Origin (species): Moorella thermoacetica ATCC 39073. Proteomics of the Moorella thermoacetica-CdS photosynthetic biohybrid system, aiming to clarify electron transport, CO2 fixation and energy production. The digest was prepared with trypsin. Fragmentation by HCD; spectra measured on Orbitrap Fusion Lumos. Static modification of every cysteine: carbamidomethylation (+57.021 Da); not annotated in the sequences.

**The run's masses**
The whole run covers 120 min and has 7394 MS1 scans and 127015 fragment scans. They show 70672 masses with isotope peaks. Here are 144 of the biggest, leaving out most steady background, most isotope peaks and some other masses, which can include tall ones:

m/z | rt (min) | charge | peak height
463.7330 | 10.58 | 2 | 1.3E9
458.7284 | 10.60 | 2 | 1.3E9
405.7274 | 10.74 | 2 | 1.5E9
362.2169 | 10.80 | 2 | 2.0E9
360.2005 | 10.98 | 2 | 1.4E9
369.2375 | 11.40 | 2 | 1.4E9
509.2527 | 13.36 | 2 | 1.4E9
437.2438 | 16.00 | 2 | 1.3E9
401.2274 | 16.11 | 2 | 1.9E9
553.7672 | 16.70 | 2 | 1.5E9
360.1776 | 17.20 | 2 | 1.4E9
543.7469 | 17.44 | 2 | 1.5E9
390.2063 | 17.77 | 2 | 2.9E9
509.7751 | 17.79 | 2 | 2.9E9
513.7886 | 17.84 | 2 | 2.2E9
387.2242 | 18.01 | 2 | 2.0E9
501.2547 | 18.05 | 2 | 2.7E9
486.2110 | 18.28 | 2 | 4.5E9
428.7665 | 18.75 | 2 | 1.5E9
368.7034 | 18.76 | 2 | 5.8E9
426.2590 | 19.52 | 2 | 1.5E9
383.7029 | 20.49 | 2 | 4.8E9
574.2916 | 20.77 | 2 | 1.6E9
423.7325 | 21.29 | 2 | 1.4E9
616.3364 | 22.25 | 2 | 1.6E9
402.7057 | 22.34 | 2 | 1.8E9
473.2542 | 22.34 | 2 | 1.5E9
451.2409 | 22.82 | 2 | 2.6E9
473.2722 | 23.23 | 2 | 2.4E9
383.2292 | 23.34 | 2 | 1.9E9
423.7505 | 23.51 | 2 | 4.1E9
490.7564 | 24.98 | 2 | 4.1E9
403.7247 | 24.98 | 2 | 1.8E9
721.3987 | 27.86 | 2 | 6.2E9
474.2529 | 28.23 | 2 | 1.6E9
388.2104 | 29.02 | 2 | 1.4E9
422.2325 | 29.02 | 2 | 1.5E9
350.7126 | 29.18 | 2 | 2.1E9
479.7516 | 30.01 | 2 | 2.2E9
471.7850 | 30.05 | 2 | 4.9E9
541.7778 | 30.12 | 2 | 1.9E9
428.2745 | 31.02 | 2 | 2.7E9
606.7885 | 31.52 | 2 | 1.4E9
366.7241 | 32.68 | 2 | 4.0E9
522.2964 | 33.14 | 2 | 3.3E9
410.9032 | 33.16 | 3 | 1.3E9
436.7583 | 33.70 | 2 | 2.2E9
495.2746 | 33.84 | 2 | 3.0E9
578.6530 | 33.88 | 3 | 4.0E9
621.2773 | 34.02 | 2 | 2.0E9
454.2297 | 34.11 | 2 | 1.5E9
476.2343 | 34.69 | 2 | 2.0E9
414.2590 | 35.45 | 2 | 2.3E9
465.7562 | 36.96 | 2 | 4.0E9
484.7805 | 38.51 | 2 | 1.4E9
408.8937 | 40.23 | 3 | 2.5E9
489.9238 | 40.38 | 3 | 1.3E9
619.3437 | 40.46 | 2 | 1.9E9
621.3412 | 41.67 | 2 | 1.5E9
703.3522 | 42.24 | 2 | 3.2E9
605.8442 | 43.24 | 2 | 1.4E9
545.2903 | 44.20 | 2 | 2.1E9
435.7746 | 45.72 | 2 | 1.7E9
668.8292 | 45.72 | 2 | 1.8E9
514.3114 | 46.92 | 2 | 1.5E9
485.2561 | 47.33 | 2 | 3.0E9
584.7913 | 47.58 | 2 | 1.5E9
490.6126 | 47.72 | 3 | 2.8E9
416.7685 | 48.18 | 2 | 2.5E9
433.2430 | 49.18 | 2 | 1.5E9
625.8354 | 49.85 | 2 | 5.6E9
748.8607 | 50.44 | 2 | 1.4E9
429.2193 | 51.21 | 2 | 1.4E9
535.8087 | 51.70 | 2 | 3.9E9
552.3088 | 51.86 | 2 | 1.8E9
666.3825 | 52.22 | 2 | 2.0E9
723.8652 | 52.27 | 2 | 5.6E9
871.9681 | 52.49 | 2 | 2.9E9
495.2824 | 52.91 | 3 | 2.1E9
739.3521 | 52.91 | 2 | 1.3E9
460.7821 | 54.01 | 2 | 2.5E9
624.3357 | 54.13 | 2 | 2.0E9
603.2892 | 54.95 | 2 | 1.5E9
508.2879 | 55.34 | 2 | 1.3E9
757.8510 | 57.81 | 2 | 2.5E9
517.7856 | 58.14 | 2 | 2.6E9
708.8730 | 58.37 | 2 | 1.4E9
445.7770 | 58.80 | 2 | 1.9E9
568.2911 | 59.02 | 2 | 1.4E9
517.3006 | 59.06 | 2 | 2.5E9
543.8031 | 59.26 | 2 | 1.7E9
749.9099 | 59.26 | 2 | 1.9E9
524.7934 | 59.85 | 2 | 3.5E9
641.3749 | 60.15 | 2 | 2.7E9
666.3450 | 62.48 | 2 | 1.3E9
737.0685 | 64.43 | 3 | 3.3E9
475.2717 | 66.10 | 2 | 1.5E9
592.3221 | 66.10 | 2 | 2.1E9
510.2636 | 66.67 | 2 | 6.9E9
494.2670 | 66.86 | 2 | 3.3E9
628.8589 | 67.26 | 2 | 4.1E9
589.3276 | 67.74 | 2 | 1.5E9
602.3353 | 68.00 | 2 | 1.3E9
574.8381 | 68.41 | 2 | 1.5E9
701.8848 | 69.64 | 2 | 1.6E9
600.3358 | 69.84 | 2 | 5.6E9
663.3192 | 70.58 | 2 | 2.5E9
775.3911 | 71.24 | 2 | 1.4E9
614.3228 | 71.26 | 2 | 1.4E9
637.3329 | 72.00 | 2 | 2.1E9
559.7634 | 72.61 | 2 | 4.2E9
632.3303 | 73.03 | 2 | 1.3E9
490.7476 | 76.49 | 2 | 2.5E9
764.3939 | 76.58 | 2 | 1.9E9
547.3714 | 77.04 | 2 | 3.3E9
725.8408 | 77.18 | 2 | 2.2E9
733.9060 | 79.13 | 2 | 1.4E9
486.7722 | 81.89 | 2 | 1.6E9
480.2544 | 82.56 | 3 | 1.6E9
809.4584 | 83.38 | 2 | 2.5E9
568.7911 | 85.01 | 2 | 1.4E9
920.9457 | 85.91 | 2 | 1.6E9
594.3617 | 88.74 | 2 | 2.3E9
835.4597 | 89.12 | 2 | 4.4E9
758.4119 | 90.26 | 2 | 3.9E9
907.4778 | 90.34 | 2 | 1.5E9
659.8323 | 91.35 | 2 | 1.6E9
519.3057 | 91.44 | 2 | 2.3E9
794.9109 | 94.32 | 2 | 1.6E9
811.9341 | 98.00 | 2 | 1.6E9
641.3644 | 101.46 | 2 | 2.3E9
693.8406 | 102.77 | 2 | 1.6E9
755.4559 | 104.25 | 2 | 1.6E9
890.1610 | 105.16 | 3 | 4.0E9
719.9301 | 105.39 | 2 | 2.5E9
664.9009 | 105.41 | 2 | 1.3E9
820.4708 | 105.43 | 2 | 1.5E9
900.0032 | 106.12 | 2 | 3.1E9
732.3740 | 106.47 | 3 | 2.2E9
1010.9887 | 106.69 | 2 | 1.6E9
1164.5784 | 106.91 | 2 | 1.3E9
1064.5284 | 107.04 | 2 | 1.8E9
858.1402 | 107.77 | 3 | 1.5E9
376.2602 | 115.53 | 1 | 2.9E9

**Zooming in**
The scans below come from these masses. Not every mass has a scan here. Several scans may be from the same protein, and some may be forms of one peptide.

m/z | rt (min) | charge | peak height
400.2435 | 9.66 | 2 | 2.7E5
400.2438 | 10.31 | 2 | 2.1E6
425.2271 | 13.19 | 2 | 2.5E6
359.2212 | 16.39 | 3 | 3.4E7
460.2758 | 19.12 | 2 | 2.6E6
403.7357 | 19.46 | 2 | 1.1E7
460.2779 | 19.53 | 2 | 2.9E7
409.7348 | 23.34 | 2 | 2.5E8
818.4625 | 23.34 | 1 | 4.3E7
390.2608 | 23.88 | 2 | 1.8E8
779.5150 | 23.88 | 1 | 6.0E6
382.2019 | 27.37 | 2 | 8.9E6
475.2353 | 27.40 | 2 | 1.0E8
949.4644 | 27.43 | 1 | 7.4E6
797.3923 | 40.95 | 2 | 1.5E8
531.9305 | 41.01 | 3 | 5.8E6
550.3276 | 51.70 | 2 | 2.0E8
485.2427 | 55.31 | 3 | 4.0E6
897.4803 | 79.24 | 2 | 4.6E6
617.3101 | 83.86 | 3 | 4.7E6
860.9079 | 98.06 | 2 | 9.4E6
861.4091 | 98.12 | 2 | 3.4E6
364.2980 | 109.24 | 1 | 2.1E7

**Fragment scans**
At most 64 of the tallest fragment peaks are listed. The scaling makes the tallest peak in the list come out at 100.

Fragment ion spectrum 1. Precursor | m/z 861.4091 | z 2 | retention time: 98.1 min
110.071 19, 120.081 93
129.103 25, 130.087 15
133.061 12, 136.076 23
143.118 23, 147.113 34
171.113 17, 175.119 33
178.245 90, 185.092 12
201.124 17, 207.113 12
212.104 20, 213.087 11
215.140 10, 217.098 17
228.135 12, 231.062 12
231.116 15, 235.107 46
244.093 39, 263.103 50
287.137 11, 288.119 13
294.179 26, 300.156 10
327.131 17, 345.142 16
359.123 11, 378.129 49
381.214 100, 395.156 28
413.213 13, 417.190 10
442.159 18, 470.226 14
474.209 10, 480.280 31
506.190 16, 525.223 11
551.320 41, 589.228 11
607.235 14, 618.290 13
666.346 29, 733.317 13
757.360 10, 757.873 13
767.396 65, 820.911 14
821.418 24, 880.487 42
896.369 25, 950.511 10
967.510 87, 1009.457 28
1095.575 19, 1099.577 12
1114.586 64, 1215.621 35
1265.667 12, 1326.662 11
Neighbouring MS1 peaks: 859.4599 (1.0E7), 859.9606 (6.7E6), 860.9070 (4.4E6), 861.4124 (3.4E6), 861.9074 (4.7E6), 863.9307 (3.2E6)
Best candidate: FDDQTFSLTDAVSFK as its M+1 isotope
Match confidence: 0.99
Other possibilities: none in contention
From: PIN domain-containing protein (Moth_1768, Q2RHM0)
Peak labels:
147.113 y(1)
294.179 y(2)
381.214 y(3)
480.280 y(4)
551.320 y(5)
666.346 y(6)
767.396 y(7)
880.487 y(8)
967.510 y(9)
1114.586 y(10)
1215.621 y(11)
263.103 b(2)
378.129 b(3)
506.190 b(4)
607.235 b(5)
129.103 y(1)-H2O
130.087 y(1)-NH3
1326.662 y(12)-NH3
589.228 b(5)-H2O
235.107 a(2)
143.118 internal-AV-CO
171.113 internal-AV
201.124 internal-SL
215.140 internal-LT
231.062 internal-DD
244.093 internal-DQ
288.119 internal-TDA
327.131 internal-DQT-H2O
345.142 internal-DQT
359.123 internal-DDQ
120.081 imm F

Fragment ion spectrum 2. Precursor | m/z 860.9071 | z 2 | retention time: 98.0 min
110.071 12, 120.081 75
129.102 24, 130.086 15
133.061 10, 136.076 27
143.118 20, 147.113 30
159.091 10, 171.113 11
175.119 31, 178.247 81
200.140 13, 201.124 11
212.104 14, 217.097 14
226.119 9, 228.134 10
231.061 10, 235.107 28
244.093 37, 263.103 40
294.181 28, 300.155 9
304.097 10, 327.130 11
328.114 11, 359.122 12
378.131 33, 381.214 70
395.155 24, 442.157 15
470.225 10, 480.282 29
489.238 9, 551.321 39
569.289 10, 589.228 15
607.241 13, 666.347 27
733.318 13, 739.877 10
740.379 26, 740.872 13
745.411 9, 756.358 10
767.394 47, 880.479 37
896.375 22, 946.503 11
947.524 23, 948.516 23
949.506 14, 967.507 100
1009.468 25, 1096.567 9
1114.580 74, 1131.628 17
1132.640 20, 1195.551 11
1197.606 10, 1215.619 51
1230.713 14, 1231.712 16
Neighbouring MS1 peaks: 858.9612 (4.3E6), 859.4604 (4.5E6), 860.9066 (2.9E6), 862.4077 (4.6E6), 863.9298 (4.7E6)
Best candidate: FDDQTFSLTDAVSFK
Match confidence: 0.99
Other possibilities: none in contention
From: PIN domain-containing protein (Moth_1768, Q2RHM0)
Peak labels:
147.113 y(1)
294.181 y(2)
381.214 y(3)
480.282 y(4)
551.321 y(5)
666.347 y(6)
767.394 y(7)
880.479 y(8)
967.507 y(9)
1114.580 y(10)
1215.619 y(11)
263.103 b(2)
378.131 b(3)
607.241 b(5)
129.102 y(1)-H2O
130.086 y(1)-NH3
949.506 y(9)-H2O
1096.567 y(10)-H2O
1197.606 y(11)-H2O
589.228 b(5)-H2O
235.107 a(2)
143.118 internal-AV-CO
171.113 internal-AV
201.124 internal-SL
231.061 internal-DD
244.093 internal-DQ
359.122 internal-DDQ
120.081 imm F

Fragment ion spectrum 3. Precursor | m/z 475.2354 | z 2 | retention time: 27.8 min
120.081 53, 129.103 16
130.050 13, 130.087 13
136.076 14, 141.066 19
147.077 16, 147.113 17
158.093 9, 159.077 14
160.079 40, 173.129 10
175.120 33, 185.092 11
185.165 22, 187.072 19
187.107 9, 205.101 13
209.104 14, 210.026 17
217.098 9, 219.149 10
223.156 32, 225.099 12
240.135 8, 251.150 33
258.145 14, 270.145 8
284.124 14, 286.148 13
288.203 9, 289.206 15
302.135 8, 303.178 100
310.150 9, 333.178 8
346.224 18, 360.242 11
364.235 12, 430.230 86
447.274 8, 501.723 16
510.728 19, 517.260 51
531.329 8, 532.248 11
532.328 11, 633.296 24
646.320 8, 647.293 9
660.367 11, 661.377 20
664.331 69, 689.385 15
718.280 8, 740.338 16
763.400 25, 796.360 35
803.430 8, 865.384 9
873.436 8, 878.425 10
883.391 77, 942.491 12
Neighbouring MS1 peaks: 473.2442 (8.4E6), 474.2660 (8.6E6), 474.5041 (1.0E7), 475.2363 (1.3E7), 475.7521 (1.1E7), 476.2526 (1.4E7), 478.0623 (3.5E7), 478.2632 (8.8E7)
Best candidate: ADVFSPGEK
Match confidence: 0.99
Other possibilities: none in contention
From: Large ribosomal subunit protein uL3 (rplC, Q2RFP7)
Peak labels:
147.113 y(1)
333.178 y(3)
430.230 y(4)
517.260 y(5)
664.331 y(6)
763.400 y(7)
878.425 y(8)
187.072 b(2)
129.103 y(1)-H2O
130.087 y(1)-NH3
646.320 y(6)-H2O
159.077 a(2)
258.145 a(3)
284.124 internal-PGE
120.081 imm F

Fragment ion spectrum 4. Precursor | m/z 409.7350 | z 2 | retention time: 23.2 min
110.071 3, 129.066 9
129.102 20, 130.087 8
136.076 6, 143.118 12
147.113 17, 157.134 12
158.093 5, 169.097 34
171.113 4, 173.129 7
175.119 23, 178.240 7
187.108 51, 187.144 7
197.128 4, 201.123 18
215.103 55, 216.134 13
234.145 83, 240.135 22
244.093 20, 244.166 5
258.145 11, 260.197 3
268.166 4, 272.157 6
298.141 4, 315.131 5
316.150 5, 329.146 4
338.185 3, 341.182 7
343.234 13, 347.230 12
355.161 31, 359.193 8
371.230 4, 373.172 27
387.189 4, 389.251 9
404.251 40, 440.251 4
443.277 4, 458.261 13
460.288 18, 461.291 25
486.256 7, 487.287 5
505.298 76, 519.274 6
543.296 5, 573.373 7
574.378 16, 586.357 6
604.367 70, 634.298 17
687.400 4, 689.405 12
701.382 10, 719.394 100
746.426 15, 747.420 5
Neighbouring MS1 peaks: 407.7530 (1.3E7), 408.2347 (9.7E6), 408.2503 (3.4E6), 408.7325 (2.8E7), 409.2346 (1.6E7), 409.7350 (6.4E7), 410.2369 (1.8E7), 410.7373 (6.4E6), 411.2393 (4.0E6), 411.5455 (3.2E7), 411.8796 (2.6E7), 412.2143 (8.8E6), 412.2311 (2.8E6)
Best candidate: VDVTGISK
Match confidence: 0.99
Other possibilities: none in contention
From: Large ribosomal subunit protein uL3 (rplC, Q2RFP7)
Peak labels:
147.113 y(1)
234.145 y(2)
347.230 y(3)
404.251 y(4)
505.298 y(5)
604.367 y(6)
719.394 y(7)
215.103 b(2)
129.102 y(1)-H2O
130.087 y(1)-NH3
216.134 y(2)-H2O
487.287 y(5)-H2O
586.357 y(6)-H2O
701.382 y(7)-H2O
187.108 a(2)
143.118 internal-GI-CO
171.113 internal-GI
173.129 internal-VT-CO
201.123 internal-VT
240.135 internal-VTG-H2O
258.145 internal-VTG
298.141 internal-DVT-H2O
316.150 internal-DVT
359.193 internal-TGIS
371.230 internal-VTGI
373.172 internal-DVTG
Probable second peptide in the scan: AGDLATIR (2+), giving b(2) 129.066, y(1) 175.119, b(3) 244.093, y(3) 389.251, y(4) 460.288, y(5) 573.373

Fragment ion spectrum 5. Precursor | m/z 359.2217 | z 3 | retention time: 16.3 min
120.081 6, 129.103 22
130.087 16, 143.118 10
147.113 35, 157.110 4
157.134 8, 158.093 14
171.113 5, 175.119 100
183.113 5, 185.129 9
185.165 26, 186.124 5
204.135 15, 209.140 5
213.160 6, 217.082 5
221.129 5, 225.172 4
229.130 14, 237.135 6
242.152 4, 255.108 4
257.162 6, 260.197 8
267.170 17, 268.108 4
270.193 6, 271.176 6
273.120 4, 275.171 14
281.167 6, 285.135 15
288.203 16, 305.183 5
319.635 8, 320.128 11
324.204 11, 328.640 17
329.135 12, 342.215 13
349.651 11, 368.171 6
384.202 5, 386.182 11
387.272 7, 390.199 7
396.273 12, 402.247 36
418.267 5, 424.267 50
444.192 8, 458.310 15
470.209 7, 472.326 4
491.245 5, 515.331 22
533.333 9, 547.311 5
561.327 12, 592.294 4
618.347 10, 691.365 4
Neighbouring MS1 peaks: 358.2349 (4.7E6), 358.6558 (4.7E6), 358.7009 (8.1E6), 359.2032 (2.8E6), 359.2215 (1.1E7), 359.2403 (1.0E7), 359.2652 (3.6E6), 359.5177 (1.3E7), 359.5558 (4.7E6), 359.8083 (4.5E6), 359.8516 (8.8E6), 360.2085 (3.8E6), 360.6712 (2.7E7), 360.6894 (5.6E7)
Best candidate: RLPGHLGAVR
Match confidence: 0.99
Other possibilities: none in contention
From: Large ribosomal subunit protein uL3 (rplC, Q2RFP7)
Peak labels:
175.119 y(1)
402.247 y(4)
515.331 y(5)
270.193 b(2)
424.267 b(4)
561.327 b(5)
281.167 b(5)^2
157.110 y(1)-H2O
158.093 y(1)-NH3
257.162 y(2)-NH3
396.273 a(4)
533.333 a(5)
242.152 internal-LGA

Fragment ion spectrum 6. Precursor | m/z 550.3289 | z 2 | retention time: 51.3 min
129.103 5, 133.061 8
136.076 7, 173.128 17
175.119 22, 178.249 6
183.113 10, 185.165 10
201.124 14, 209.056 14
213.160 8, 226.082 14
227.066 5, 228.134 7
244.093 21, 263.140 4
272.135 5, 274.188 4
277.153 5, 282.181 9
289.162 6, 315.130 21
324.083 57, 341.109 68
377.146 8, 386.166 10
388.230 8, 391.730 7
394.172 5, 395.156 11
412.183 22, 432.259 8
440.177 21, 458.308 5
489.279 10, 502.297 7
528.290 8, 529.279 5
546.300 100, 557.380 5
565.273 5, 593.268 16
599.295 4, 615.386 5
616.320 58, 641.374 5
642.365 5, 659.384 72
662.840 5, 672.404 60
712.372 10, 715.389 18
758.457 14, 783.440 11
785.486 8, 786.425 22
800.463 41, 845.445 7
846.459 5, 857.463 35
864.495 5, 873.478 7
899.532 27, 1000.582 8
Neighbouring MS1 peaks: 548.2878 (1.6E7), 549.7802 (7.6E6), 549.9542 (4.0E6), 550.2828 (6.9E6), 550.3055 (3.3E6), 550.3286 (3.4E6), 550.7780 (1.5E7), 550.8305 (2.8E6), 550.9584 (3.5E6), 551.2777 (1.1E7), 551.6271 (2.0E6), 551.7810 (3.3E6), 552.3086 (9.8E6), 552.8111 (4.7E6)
Best candidate: VTVQGLEVVR
Match confidence: 0.99
Other possibilities: none in contention
From: Large ribosomal subunit protein uL3 (rplC, Q2RFP7)
Peak labels:
175.119 y(1)
274.188 y(2)
502.297 y(4)
615.386 y(5)
672.404 y(6)
800.463 y(7)
899.532 y(8)
1000.582 y(9)
201.124 b(2)
783.440 y(7)-NH3
391.730 y(7)-H2O^2
183.113 b(2)-H2O
282.181 b(3)-H2O
173.128 a(2)
Probable second peptide in the scan: RGESYPLGENISIGR (3+), giving y(4) 432.259, b(5) 593.268, y(6) 659.384, y(8) 845.445

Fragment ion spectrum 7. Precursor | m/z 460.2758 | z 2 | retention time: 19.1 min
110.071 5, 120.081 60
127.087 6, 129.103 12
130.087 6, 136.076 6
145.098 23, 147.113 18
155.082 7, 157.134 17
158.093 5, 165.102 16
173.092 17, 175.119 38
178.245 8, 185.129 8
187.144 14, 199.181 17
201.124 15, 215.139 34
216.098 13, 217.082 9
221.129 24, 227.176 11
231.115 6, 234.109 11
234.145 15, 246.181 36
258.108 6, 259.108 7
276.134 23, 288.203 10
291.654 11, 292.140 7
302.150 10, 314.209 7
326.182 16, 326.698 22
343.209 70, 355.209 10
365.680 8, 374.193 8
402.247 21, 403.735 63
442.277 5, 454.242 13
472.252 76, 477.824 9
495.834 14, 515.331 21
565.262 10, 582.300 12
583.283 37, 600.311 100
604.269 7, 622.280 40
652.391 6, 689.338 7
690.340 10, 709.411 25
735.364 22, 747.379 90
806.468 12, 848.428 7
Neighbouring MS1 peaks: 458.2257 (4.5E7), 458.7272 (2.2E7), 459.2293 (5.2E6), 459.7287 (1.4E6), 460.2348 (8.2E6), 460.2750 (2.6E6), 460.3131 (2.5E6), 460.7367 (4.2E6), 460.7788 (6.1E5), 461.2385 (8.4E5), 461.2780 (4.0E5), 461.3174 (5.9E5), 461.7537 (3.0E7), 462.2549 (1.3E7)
Relative to scan 5, the neutral mass is about 156.11 Da lighter. Shared peaks include scan 5's y(1), y(4) and y(5).
Best candidate: LPGHLGAVR
Match confidence: 0.99
Other possibilities: none in contention
From: Large ribosomal subunit protein uL3 (rplC, Q2RFP7)
Peak labels:
175.119 y(1)
402.247 y(4)
515.331 y(5)
652.391 y(6)
326.698 y(6)^2
709.411 y(7)
355.209 y(7)^2
806.468 y(8)
403.735 y(8)^2
158.093 y(1)-NH3
110.071 imm H
Probable second peptide in the scan: ATFQEPAR (2+), giving b(2) 173.092, y(3) 343.209, y(4) 472.252, y(5) 600.311, y(6) 747.379, y(7) 848.428

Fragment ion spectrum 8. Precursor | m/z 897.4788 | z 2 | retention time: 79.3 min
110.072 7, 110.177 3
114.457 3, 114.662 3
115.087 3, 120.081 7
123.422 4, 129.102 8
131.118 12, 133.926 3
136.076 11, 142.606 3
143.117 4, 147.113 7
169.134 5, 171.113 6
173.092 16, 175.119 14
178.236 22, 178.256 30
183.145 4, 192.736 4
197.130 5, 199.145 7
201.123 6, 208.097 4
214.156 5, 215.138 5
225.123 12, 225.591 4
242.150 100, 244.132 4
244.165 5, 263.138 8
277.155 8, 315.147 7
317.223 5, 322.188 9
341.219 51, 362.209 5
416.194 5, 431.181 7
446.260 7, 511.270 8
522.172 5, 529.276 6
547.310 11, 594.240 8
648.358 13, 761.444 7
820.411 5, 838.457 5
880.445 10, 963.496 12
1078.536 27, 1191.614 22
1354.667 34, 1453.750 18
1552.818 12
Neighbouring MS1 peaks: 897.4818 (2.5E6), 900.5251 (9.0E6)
Best candidate: IQVVYIDSDITTEAVK
Match confidence: 0.99
Other possibilities: none in contention
From: PIN domain-containing protein (Moth_1768, Q2RHM0)
Peak labels:
147.113 y(1)
317.223 y(3)
446.260 y(4)
547.310 y(5)
648.358 y(6)
761.444 y(7)
963.496 y(9)
1078.536 y(10)
1191.614 y(11)
1354.667 y(12)
1453.750 y(13)
1552.818 y(14)
242.150 b(2)
341.219 b(3)
129.102 y(1)-H2O
225.123 b(2)-NH3
214.156 a(2)
143.117 internal-AV-CO
171.113 internal-AV
197.130 internal-IT-H2O
199.145 internal-VV
215.138 internal-IT
263.138 internal-VY
277.155 internal-YI
362.209 internal-VVY
431.181 internal-IDSD
136.076 imm Y

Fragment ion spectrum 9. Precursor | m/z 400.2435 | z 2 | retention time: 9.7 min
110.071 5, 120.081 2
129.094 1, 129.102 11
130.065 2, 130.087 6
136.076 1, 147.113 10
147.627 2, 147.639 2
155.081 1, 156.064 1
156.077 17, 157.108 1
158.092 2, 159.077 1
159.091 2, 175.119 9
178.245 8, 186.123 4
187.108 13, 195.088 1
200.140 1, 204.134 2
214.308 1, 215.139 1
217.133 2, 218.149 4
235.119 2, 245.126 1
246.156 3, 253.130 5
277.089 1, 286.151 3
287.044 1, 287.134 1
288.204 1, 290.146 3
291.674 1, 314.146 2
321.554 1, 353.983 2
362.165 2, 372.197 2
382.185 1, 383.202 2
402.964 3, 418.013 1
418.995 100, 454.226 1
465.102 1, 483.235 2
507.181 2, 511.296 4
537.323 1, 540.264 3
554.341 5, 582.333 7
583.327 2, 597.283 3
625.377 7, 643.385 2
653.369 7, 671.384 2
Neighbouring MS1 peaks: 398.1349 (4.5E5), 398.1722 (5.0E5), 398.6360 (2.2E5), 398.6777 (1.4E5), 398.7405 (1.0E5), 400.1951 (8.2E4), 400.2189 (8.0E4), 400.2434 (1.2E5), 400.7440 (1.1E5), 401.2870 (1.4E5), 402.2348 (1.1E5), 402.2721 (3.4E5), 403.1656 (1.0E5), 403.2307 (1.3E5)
Best candidate: RPGSLAAK
Match confidence: 0.95
Other possibilities: none in contention
From: Large ribosomal subunit protein uL3 (rplC, Q2RFP7)
Peak labels:
147.113 y(1)
218.149 y(2)
511.296 b(5)
582.333 b(6)
291.674 b(6)^2
653.369 b(7)
129.102 y(1)-H2O
130.087 y(1)-NH3
200.140 y(2)-H2O
554.341 a(6)
625.377 a(7)

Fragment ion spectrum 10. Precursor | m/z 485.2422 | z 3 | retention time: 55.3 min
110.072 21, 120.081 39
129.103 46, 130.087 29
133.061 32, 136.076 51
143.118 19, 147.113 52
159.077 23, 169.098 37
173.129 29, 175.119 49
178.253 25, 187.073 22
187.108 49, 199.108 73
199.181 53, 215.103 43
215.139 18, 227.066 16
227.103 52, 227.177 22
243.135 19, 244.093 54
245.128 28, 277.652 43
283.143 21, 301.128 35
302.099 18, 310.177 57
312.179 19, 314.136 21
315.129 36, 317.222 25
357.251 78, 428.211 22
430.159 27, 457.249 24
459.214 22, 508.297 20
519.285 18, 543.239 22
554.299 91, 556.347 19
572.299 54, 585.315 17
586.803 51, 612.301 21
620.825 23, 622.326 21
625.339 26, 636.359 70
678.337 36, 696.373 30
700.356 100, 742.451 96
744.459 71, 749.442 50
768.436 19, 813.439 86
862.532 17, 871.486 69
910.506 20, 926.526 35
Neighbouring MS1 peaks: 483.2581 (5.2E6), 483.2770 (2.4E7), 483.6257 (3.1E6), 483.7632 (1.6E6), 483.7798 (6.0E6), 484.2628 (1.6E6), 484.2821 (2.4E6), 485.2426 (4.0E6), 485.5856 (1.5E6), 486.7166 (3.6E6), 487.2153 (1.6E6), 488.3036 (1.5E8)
Best candidate: DQYHTIAAPFYK
Match confidence: 0.99
Other possibilities: none in contention
From: PIN domain-containing protein (Moth_1768, Q2RHM0)
Peak labels:
147.113 y(1)
310.177 y(2)
457.249 y(3)
554.299 y(4)
277.652 y(4)^2
625.339 y(5)
696.373 y(6)
910.506 y(8)
244.093 b(2)
129.103 y(1)-H2O
130.087 y(1)-NH3
227.066 b(2)-NH3
110.072 imm H
120.081 imm F
136.076 imm Y
Probable second peptide in the scan: VDADQLIQLM(+15.99)HR (3+), giving y(1) 175.119, b(2) 215.103, y(2) 312.179, y(3) 459.214, y(4) 572.299, y(5) 700.356, y(6) 813.439, y(7) 926.526

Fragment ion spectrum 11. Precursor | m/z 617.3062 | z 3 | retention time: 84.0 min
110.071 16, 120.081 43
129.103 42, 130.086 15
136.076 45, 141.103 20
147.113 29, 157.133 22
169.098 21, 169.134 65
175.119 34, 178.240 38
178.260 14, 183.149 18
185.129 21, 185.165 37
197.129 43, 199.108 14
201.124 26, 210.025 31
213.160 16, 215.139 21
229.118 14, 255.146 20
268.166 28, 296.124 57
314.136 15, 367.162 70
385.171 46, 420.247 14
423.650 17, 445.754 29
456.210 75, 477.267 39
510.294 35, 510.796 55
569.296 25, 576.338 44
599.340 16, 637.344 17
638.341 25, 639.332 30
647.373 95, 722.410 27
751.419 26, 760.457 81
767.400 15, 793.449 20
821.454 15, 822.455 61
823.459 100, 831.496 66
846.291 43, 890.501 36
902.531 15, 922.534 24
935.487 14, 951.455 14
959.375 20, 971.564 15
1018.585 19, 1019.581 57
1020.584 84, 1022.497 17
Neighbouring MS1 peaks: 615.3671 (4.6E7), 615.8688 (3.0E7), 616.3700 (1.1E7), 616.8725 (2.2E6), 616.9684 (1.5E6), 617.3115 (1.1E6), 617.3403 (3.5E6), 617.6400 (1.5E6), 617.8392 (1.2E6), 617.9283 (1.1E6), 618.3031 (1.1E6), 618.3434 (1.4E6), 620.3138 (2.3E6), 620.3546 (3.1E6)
Best candidate: KFDDQTFSLTDAVSFK as its M+1 isotope
Match confidence: 0.50
Other possibilities: none in contention
From: PIN domain-containing protein (Moth_1768, Q2RHM0), if the peptide is right
Peak labels:
147.113 y(1)
767.400 y(7)
129.103 y(1)-H2O
130.086 y(1)-NH3
120.081 imm F

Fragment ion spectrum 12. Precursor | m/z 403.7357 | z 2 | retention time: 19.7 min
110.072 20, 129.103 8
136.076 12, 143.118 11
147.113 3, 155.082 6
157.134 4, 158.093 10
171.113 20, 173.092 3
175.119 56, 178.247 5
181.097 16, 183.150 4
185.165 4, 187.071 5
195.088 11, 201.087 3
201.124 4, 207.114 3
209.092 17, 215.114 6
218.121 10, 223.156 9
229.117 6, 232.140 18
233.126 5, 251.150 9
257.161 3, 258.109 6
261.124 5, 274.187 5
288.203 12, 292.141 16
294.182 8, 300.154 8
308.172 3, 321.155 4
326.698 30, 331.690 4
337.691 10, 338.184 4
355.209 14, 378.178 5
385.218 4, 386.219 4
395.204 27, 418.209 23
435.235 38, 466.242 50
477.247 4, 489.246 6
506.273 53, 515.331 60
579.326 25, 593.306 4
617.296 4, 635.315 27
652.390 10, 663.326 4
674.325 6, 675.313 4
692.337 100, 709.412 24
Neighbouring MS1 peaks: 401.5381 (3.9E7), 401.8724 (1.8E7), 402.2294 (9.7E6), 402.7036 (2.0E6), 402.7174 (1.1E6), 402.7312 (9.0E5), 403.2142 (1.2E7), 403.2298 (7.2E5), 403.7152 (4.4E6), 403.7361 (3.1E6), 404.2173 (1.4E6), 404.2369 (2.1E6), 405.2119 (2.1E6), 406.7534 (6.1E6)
Relative to scan 7, the neutral mass is about 113.08 Da lighter. Recurring here: that scan's y(1), y(5), y(6), y(6)^2, y(7) and y(7)^2.
Best candidate: PGHLGAVR
Match confidence: 0.95
Other possibilities: none in contention
From: Large ribosomal subunit protein uL3 (rplC, Q2RFP7)
Peak labels:
175.119 y(1)
274.187 y(2)
515.331 y(5)
652.390 y(6)
326.698 y(6)^2
709.412 y(7)
355.209 y(7)^2
155.082 b(2)
292.141 b(3)
158.093 y(1)-NH3
257.161 y(2)-NH3
385.218 y(4)-NH3
308.172 internal-GHL
110.072 imm H

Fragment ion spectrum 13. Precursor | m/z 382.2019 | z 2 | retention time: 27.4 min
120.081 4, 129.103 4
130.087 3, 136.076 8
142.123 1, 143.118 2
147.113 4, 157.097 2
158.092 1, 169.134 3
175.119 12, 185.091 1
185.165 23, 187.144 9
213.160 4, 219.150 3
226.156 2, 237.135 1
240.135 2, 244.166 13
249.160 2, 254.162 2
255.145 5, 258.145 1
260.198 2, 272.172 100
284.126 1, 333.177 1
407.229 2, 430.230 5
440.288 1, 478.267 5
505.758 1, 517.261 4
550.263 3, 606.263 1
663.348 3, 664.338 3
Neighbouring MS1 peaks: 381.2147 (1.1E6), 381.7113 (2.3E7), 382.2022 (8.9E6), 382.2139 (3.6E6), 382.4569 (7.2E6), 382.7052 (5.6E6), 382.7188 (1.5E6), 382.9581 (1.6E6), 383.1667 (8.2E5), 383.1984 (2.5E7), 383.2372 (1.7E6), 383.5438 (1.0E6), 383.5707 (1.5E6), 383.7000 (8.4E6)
Relative to scan 3, the neutral mass is about 186.07 Da lighter. Shared peaks include that scan's y(1), y(3), y(4), y(5) and y(6).
Best candidate: VFSPGEK
Match confidence: 0.90
Other possibilities: none in contention
From: Large ribosomal subunit protein uL3 (rplC, Q2RFP7)
Peak labels:
147.113 y(1)
333.177 y(3)
430.230 y(4)
517.261 y(5)
664.338 y(6)
129.103 y(1)-H2O
130.087 y(1)-NH3
258.145 y(2)-H2O
219.150 a(2)
120.081 imm F

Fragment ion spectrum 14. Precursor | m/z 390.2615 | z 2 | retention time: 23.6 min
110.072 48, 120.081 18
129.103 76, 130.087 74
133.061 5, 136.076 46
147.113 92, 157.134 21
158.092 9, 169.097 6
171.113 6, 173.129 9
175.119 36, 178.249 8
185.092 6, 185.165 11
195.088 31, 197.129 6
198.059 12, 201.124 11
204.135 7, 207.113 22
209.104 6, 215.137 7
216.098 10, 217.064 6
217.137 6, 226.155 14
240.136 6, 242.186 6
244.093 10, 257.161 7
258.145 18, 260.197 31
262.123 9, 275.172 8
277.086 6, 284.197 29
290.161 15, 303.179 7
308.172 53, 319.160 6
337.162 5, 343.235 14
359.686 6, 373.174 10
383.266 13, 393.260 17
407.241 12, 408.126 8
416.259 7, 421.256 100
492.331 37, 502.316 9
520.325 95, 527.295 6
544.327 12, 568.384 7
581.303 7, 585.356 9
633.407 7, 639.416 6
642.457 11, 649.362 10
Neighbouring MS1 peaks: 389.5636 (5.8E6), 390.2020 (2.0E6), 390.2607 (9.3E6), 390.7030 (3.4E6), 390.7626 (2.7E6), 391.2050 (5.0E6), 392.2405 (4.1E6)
Best candidate: HGLLVIK
Match confidence: 0.99
Other possibilities: none in contention
From: Large ribosomal subunit protein uL3 (rplC, Q2RFP7)
Peak labels:
147.113 y(1)
260.197 y(2)
642.457 y(6)
195.088 b(2)
308.172 b(3)
421.256 b(4)
520.325 b(5)
633.407 b(6)
129.103 y(1)-H2O
130.087 y(1)-NH3
242.186 y(2)-H2O
290.161 b(3)-H2O
502.316 b(5)-H2O
393.260 a(4)
492.331 a(5)
171.113 internal-GL
383.266 internal-GLLV
110.072 imm H
Probable second peptide in the scan: ALVDEAPKPVK (3+), giving b(3) 284.197, y(3) 343.235, y(5) 568.384, y(6) 639.416

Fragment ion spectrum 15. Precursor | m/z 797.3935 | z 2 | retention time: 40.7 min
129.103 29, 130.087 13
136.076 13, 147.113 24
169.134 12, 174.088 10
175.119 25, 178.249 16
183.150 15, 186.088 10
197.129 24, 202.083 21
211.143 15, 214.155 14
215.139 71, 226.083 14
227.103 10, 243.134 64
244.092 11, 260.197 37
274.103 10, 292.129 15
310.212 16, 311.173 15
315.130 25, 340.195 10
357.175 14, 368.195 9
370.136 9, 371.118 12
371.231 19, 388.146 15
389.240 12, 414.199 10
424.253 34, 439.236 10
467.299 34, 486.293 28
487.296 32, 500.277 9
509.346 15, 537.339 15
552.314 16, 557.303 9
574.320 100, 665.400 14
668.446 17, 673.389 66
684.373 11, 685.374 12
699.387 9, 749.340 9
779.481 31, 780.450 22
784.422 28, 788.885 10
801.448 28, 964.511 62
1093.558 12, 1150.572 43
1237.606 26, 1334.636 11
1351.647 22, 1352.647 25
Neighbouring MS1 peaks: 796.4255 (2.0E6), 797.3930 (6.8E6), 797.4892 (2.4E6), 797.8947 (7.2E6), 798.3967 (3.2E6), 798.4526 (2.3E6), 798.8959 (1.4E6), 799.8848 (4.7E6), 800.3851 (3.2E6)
Best candidate: LENSGEYQVGQEIK
Match confidence: 0.99
Other possibilities: none in contention
From: Large ribosomal subunit protein uL3 (rplC, Q2RFP7)
Peak labels:
147.113 y(1)
260.197 y(2)
389.240 y(3)
574.320 y(5)
673.389 y(6)
801.448 y(7)
964.511 y(8)
1093.558 y(9)
1150.572 y(10)
1237.606 y(11)
1351.647 y(12)
243.134 b(2)
357.175 b(3)
129.103 y(1)-H2O
130.087 y(1)-NH3
371.231 y(3)-H2O
500.277 y(4)-NH3
784.422 y(7)-NH3
215.139 a(2)
788.885 p-NH3^2
174.088 internal-NS-CO
186.088 internal-GQ
202.083 internal-NS
226.083 internal-EN-H2O
244.092 internal-EN
274.103 internal-SGE
292.129 internal-YQ
315.130 internal-GQE
388.146 internal-ENSG
414.199 internal-VGQE
136.076 imm Y
1352.647 y(12) iso1

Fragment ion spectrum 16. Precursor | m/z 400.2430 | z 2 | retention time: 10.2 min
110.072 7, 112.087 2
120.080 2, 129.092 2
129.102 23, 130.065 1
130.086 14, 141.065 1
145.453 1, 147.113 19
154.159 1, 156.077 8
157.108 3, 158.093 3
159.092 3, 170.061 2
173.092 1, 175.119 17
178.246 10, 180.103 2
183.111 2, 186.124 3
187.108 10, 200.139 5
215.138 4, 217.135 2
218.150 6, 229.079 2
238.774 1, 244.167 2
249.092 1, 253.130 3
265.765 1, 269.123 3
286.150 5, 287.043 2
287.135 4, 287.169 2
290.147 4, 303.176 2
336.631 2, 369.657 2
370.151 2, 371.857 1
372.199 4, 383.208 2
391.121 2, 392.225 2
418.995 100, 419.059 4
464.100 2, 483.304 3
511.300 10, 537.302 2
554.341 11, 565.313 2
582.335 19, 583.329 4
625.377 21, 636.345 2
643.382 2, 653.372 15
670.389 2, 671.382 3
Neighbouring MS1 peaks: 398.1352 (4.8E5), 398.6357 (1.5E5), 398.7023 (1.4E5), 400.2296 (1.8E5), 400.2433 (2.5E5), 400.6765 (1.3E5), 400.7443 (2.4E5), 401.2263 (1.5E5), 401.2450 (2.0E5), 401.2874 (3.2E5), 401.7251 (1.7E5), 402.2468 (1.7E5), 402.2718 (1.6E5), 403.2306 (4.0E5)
Same precursor as scan 9 and at about the same time. The peaks in common include that scan's b(5), b(6), b(7), y(1) and y(2).
Best candidate: RPGSLAAK
Match confidence: 0.95
Other possibilities: none in contention
From: Large ribosomal subunit protein uL3 (rplC, Q2RFP7)
Peak labels:
147.113 y(1)
218.150 y(2)
643.382 y(7)
511.300 b(5)
582.335 b(6)
653.372 b(7)
129.102 y(1)-H2O
130.086 y(1)-NH3
200.139 y(2)-H2O
565.313 b(6)-NH3
636.345 b(7)-NH3
483.304 a(5)
554.341 a(6)
625.377 a(7)
112.087 imm R-NH3

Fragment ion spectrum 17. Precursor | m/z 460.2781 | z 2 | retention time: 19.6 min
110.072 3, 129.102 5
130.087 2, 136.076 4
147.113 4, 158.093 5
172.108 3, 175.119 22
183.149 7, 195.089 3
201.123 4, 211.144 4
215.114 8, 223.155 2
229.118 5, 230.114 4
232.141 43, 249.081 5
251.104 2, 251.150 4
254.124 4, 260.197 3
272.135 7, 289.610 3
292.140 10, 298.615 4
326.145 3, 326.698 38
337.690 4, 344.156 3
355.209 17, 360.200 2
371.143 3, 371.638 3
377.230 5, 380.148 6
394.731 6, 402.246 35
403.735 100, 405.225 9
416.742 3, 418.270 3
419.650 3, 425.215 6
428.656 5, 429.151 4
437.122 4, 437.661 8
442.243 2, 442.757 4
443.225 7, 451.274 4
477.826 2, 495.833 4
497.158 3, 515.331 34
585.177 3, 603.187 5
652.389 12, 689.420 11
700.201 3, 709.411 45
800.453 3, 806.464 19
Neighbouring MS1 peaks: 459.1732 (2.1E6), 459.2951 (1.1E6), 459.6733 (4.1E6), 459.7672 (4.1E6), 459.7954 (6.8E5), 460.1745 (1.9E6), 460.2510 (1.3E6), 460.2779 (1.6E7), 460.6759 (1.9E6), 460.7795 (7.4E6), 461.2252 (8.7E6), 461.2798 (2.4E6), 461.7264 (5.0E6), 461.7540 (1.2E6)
Same precursor as scan 7 and at about the same time. The peaks in common include scan 7's y(4), y(5), y(6), y(6)^2, y(7), y(7)^2, y(8) and y(8)^2.
Best candidate: LPGHLGAVR
Match confidence: 0.99
Other possibilities: none in contention
From: Large ribosomal subunit protein uL3 (rplC, Q2RFP7)
Peak labels:
175.119 y(1)
402.246 y(4)
515.331 y(5)
652.389 y(6)
326.698 y(6)^2
709.411 y(7)
355.209 y(7)^2
806.464 y(8)
403.735 y(8)^2
211.144 b(2)
405.225 b(4)
158.093 y(1)-NH3
183.149 a(2)
377.230 a(4)
451.274 p-H2O^2
195.089 internal-GH
223.155 internal-HL-CO
251.150 internal-HL
292.140 internal-PGH
110.072 imm H

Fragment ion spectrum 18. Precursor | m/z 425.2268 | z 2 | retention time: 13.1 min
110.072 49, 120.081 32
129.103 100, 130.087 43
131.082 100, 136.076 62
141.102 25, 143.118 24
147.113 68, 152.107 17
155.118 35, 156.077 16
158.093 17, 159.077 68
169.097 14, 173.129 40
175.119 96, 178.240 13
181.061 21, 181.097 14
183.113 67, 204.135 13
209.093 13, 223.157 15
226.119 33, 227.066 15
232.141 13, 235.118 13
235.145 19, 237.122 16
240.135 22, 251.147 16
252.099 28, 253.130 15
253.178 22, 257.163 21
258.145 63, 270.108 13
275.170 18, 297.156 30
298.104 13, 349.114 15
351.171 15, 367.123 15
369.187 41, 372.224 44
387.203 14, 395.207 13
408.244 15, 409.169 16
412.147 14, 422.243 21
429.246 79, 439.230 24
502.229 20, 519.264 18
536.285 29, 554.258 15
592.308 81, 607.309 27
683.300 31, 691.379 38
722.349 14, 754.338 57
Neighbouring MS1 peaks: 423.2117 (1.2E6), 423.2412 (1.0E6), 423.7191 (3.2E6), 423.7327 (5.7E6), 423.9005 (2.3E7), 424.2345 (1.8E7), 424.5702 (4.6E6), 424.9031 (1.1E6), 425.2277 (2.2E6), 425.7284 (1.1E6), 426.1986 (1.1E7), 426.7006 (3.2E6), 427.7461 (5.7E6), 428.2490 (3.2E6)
Best candidate: SAVVSGSSR
Match confidence: 0.25
Other possibilities: none in contention
Peak labels:
175.119 y(1)
592.308 y(6)
691.379 y(7)
159.077 b(2)
258.145 b(3)
158.093 y(1)-NH3
240.135 b(3)-H2O
131.082 a(2)

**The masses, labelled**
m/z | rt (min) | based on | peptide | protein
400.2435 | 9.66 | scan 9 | RPGSLAAK | rplC
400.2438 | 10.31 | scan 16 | RPGSLAAK | rplC
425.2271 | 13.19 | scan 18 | SAVVSGSSR (only a guess) | -
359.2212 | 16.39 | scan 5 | RLPGHLGAVR | rplC
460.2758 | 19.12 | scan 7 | LPGHLGAVR | rplC
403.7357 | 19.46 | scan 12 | PGHLGAVR | rplC
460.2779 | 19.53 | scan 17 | LPGHLGAVR | rplC
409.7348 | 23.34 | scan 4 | VDVTGISK | rplC
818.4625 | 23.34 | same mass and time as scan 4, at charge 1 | VDVTGISK | rplC
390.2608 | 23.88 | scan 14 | HGLLVIK | rplC
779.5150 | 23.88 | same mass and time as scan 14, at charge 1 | HGLLVIK | rplC
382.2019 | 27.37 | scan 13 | VFSPGEK | rplC
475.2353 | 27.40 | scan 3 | ADVFSPGEK | rplC
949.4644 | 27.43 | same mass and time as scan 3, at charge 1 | ADVFSPGEK | rplC
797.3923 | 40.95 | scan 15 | LENSGEYQVGQEIK | rplC
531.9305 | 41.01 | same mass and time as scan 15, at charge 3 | LENSGEYQVGQEIK | rplC
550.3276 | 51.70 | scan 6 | VTVQGLEVVR | rplC
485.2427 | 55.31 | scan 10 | DQYHTIAAPFYK | PIN domain-containing protein (Q2RHM0)
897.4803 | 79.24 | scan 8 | IQVVYIDSDITTEAVK | PIN domain-containing protein (Q2RHM0)
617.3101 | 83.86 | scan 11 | KFDDQTFSLTDAVSFK as its M+1 isotope (uncertain) | PIN domain-containing protein (Q2RHM0), if the peptide is right
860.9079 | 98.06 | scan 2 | FDDQTFSLTDAVSFK | PIN domain-containing protein (Q2RHM0)
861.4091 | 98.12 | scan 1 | FDDQTFSLTDAVSFK as its M+1 isotope | PIN domain-containing protein (Q2RHM0)
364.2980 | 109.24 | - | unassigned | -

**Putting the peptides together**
- Scans 1, 2, 8 and 10: 3 peptides of PIN domain-containing protein (Moth_1768, Q2RHM0). These scans cover residues 19-30, 75-90 and 95-109 of its 135 residues. Scan 11 may belong here too.
- Scans 3, 4, 5, 6, 7, 9, 12, 13, 14, 15, 16 and 17: 10 peptides of Large ribosomal subunit protein uL3 (rplC, Q2RFP7). These scans cover residues 85-115, 142-149, 159-178 and 197-203 of its 209 residues.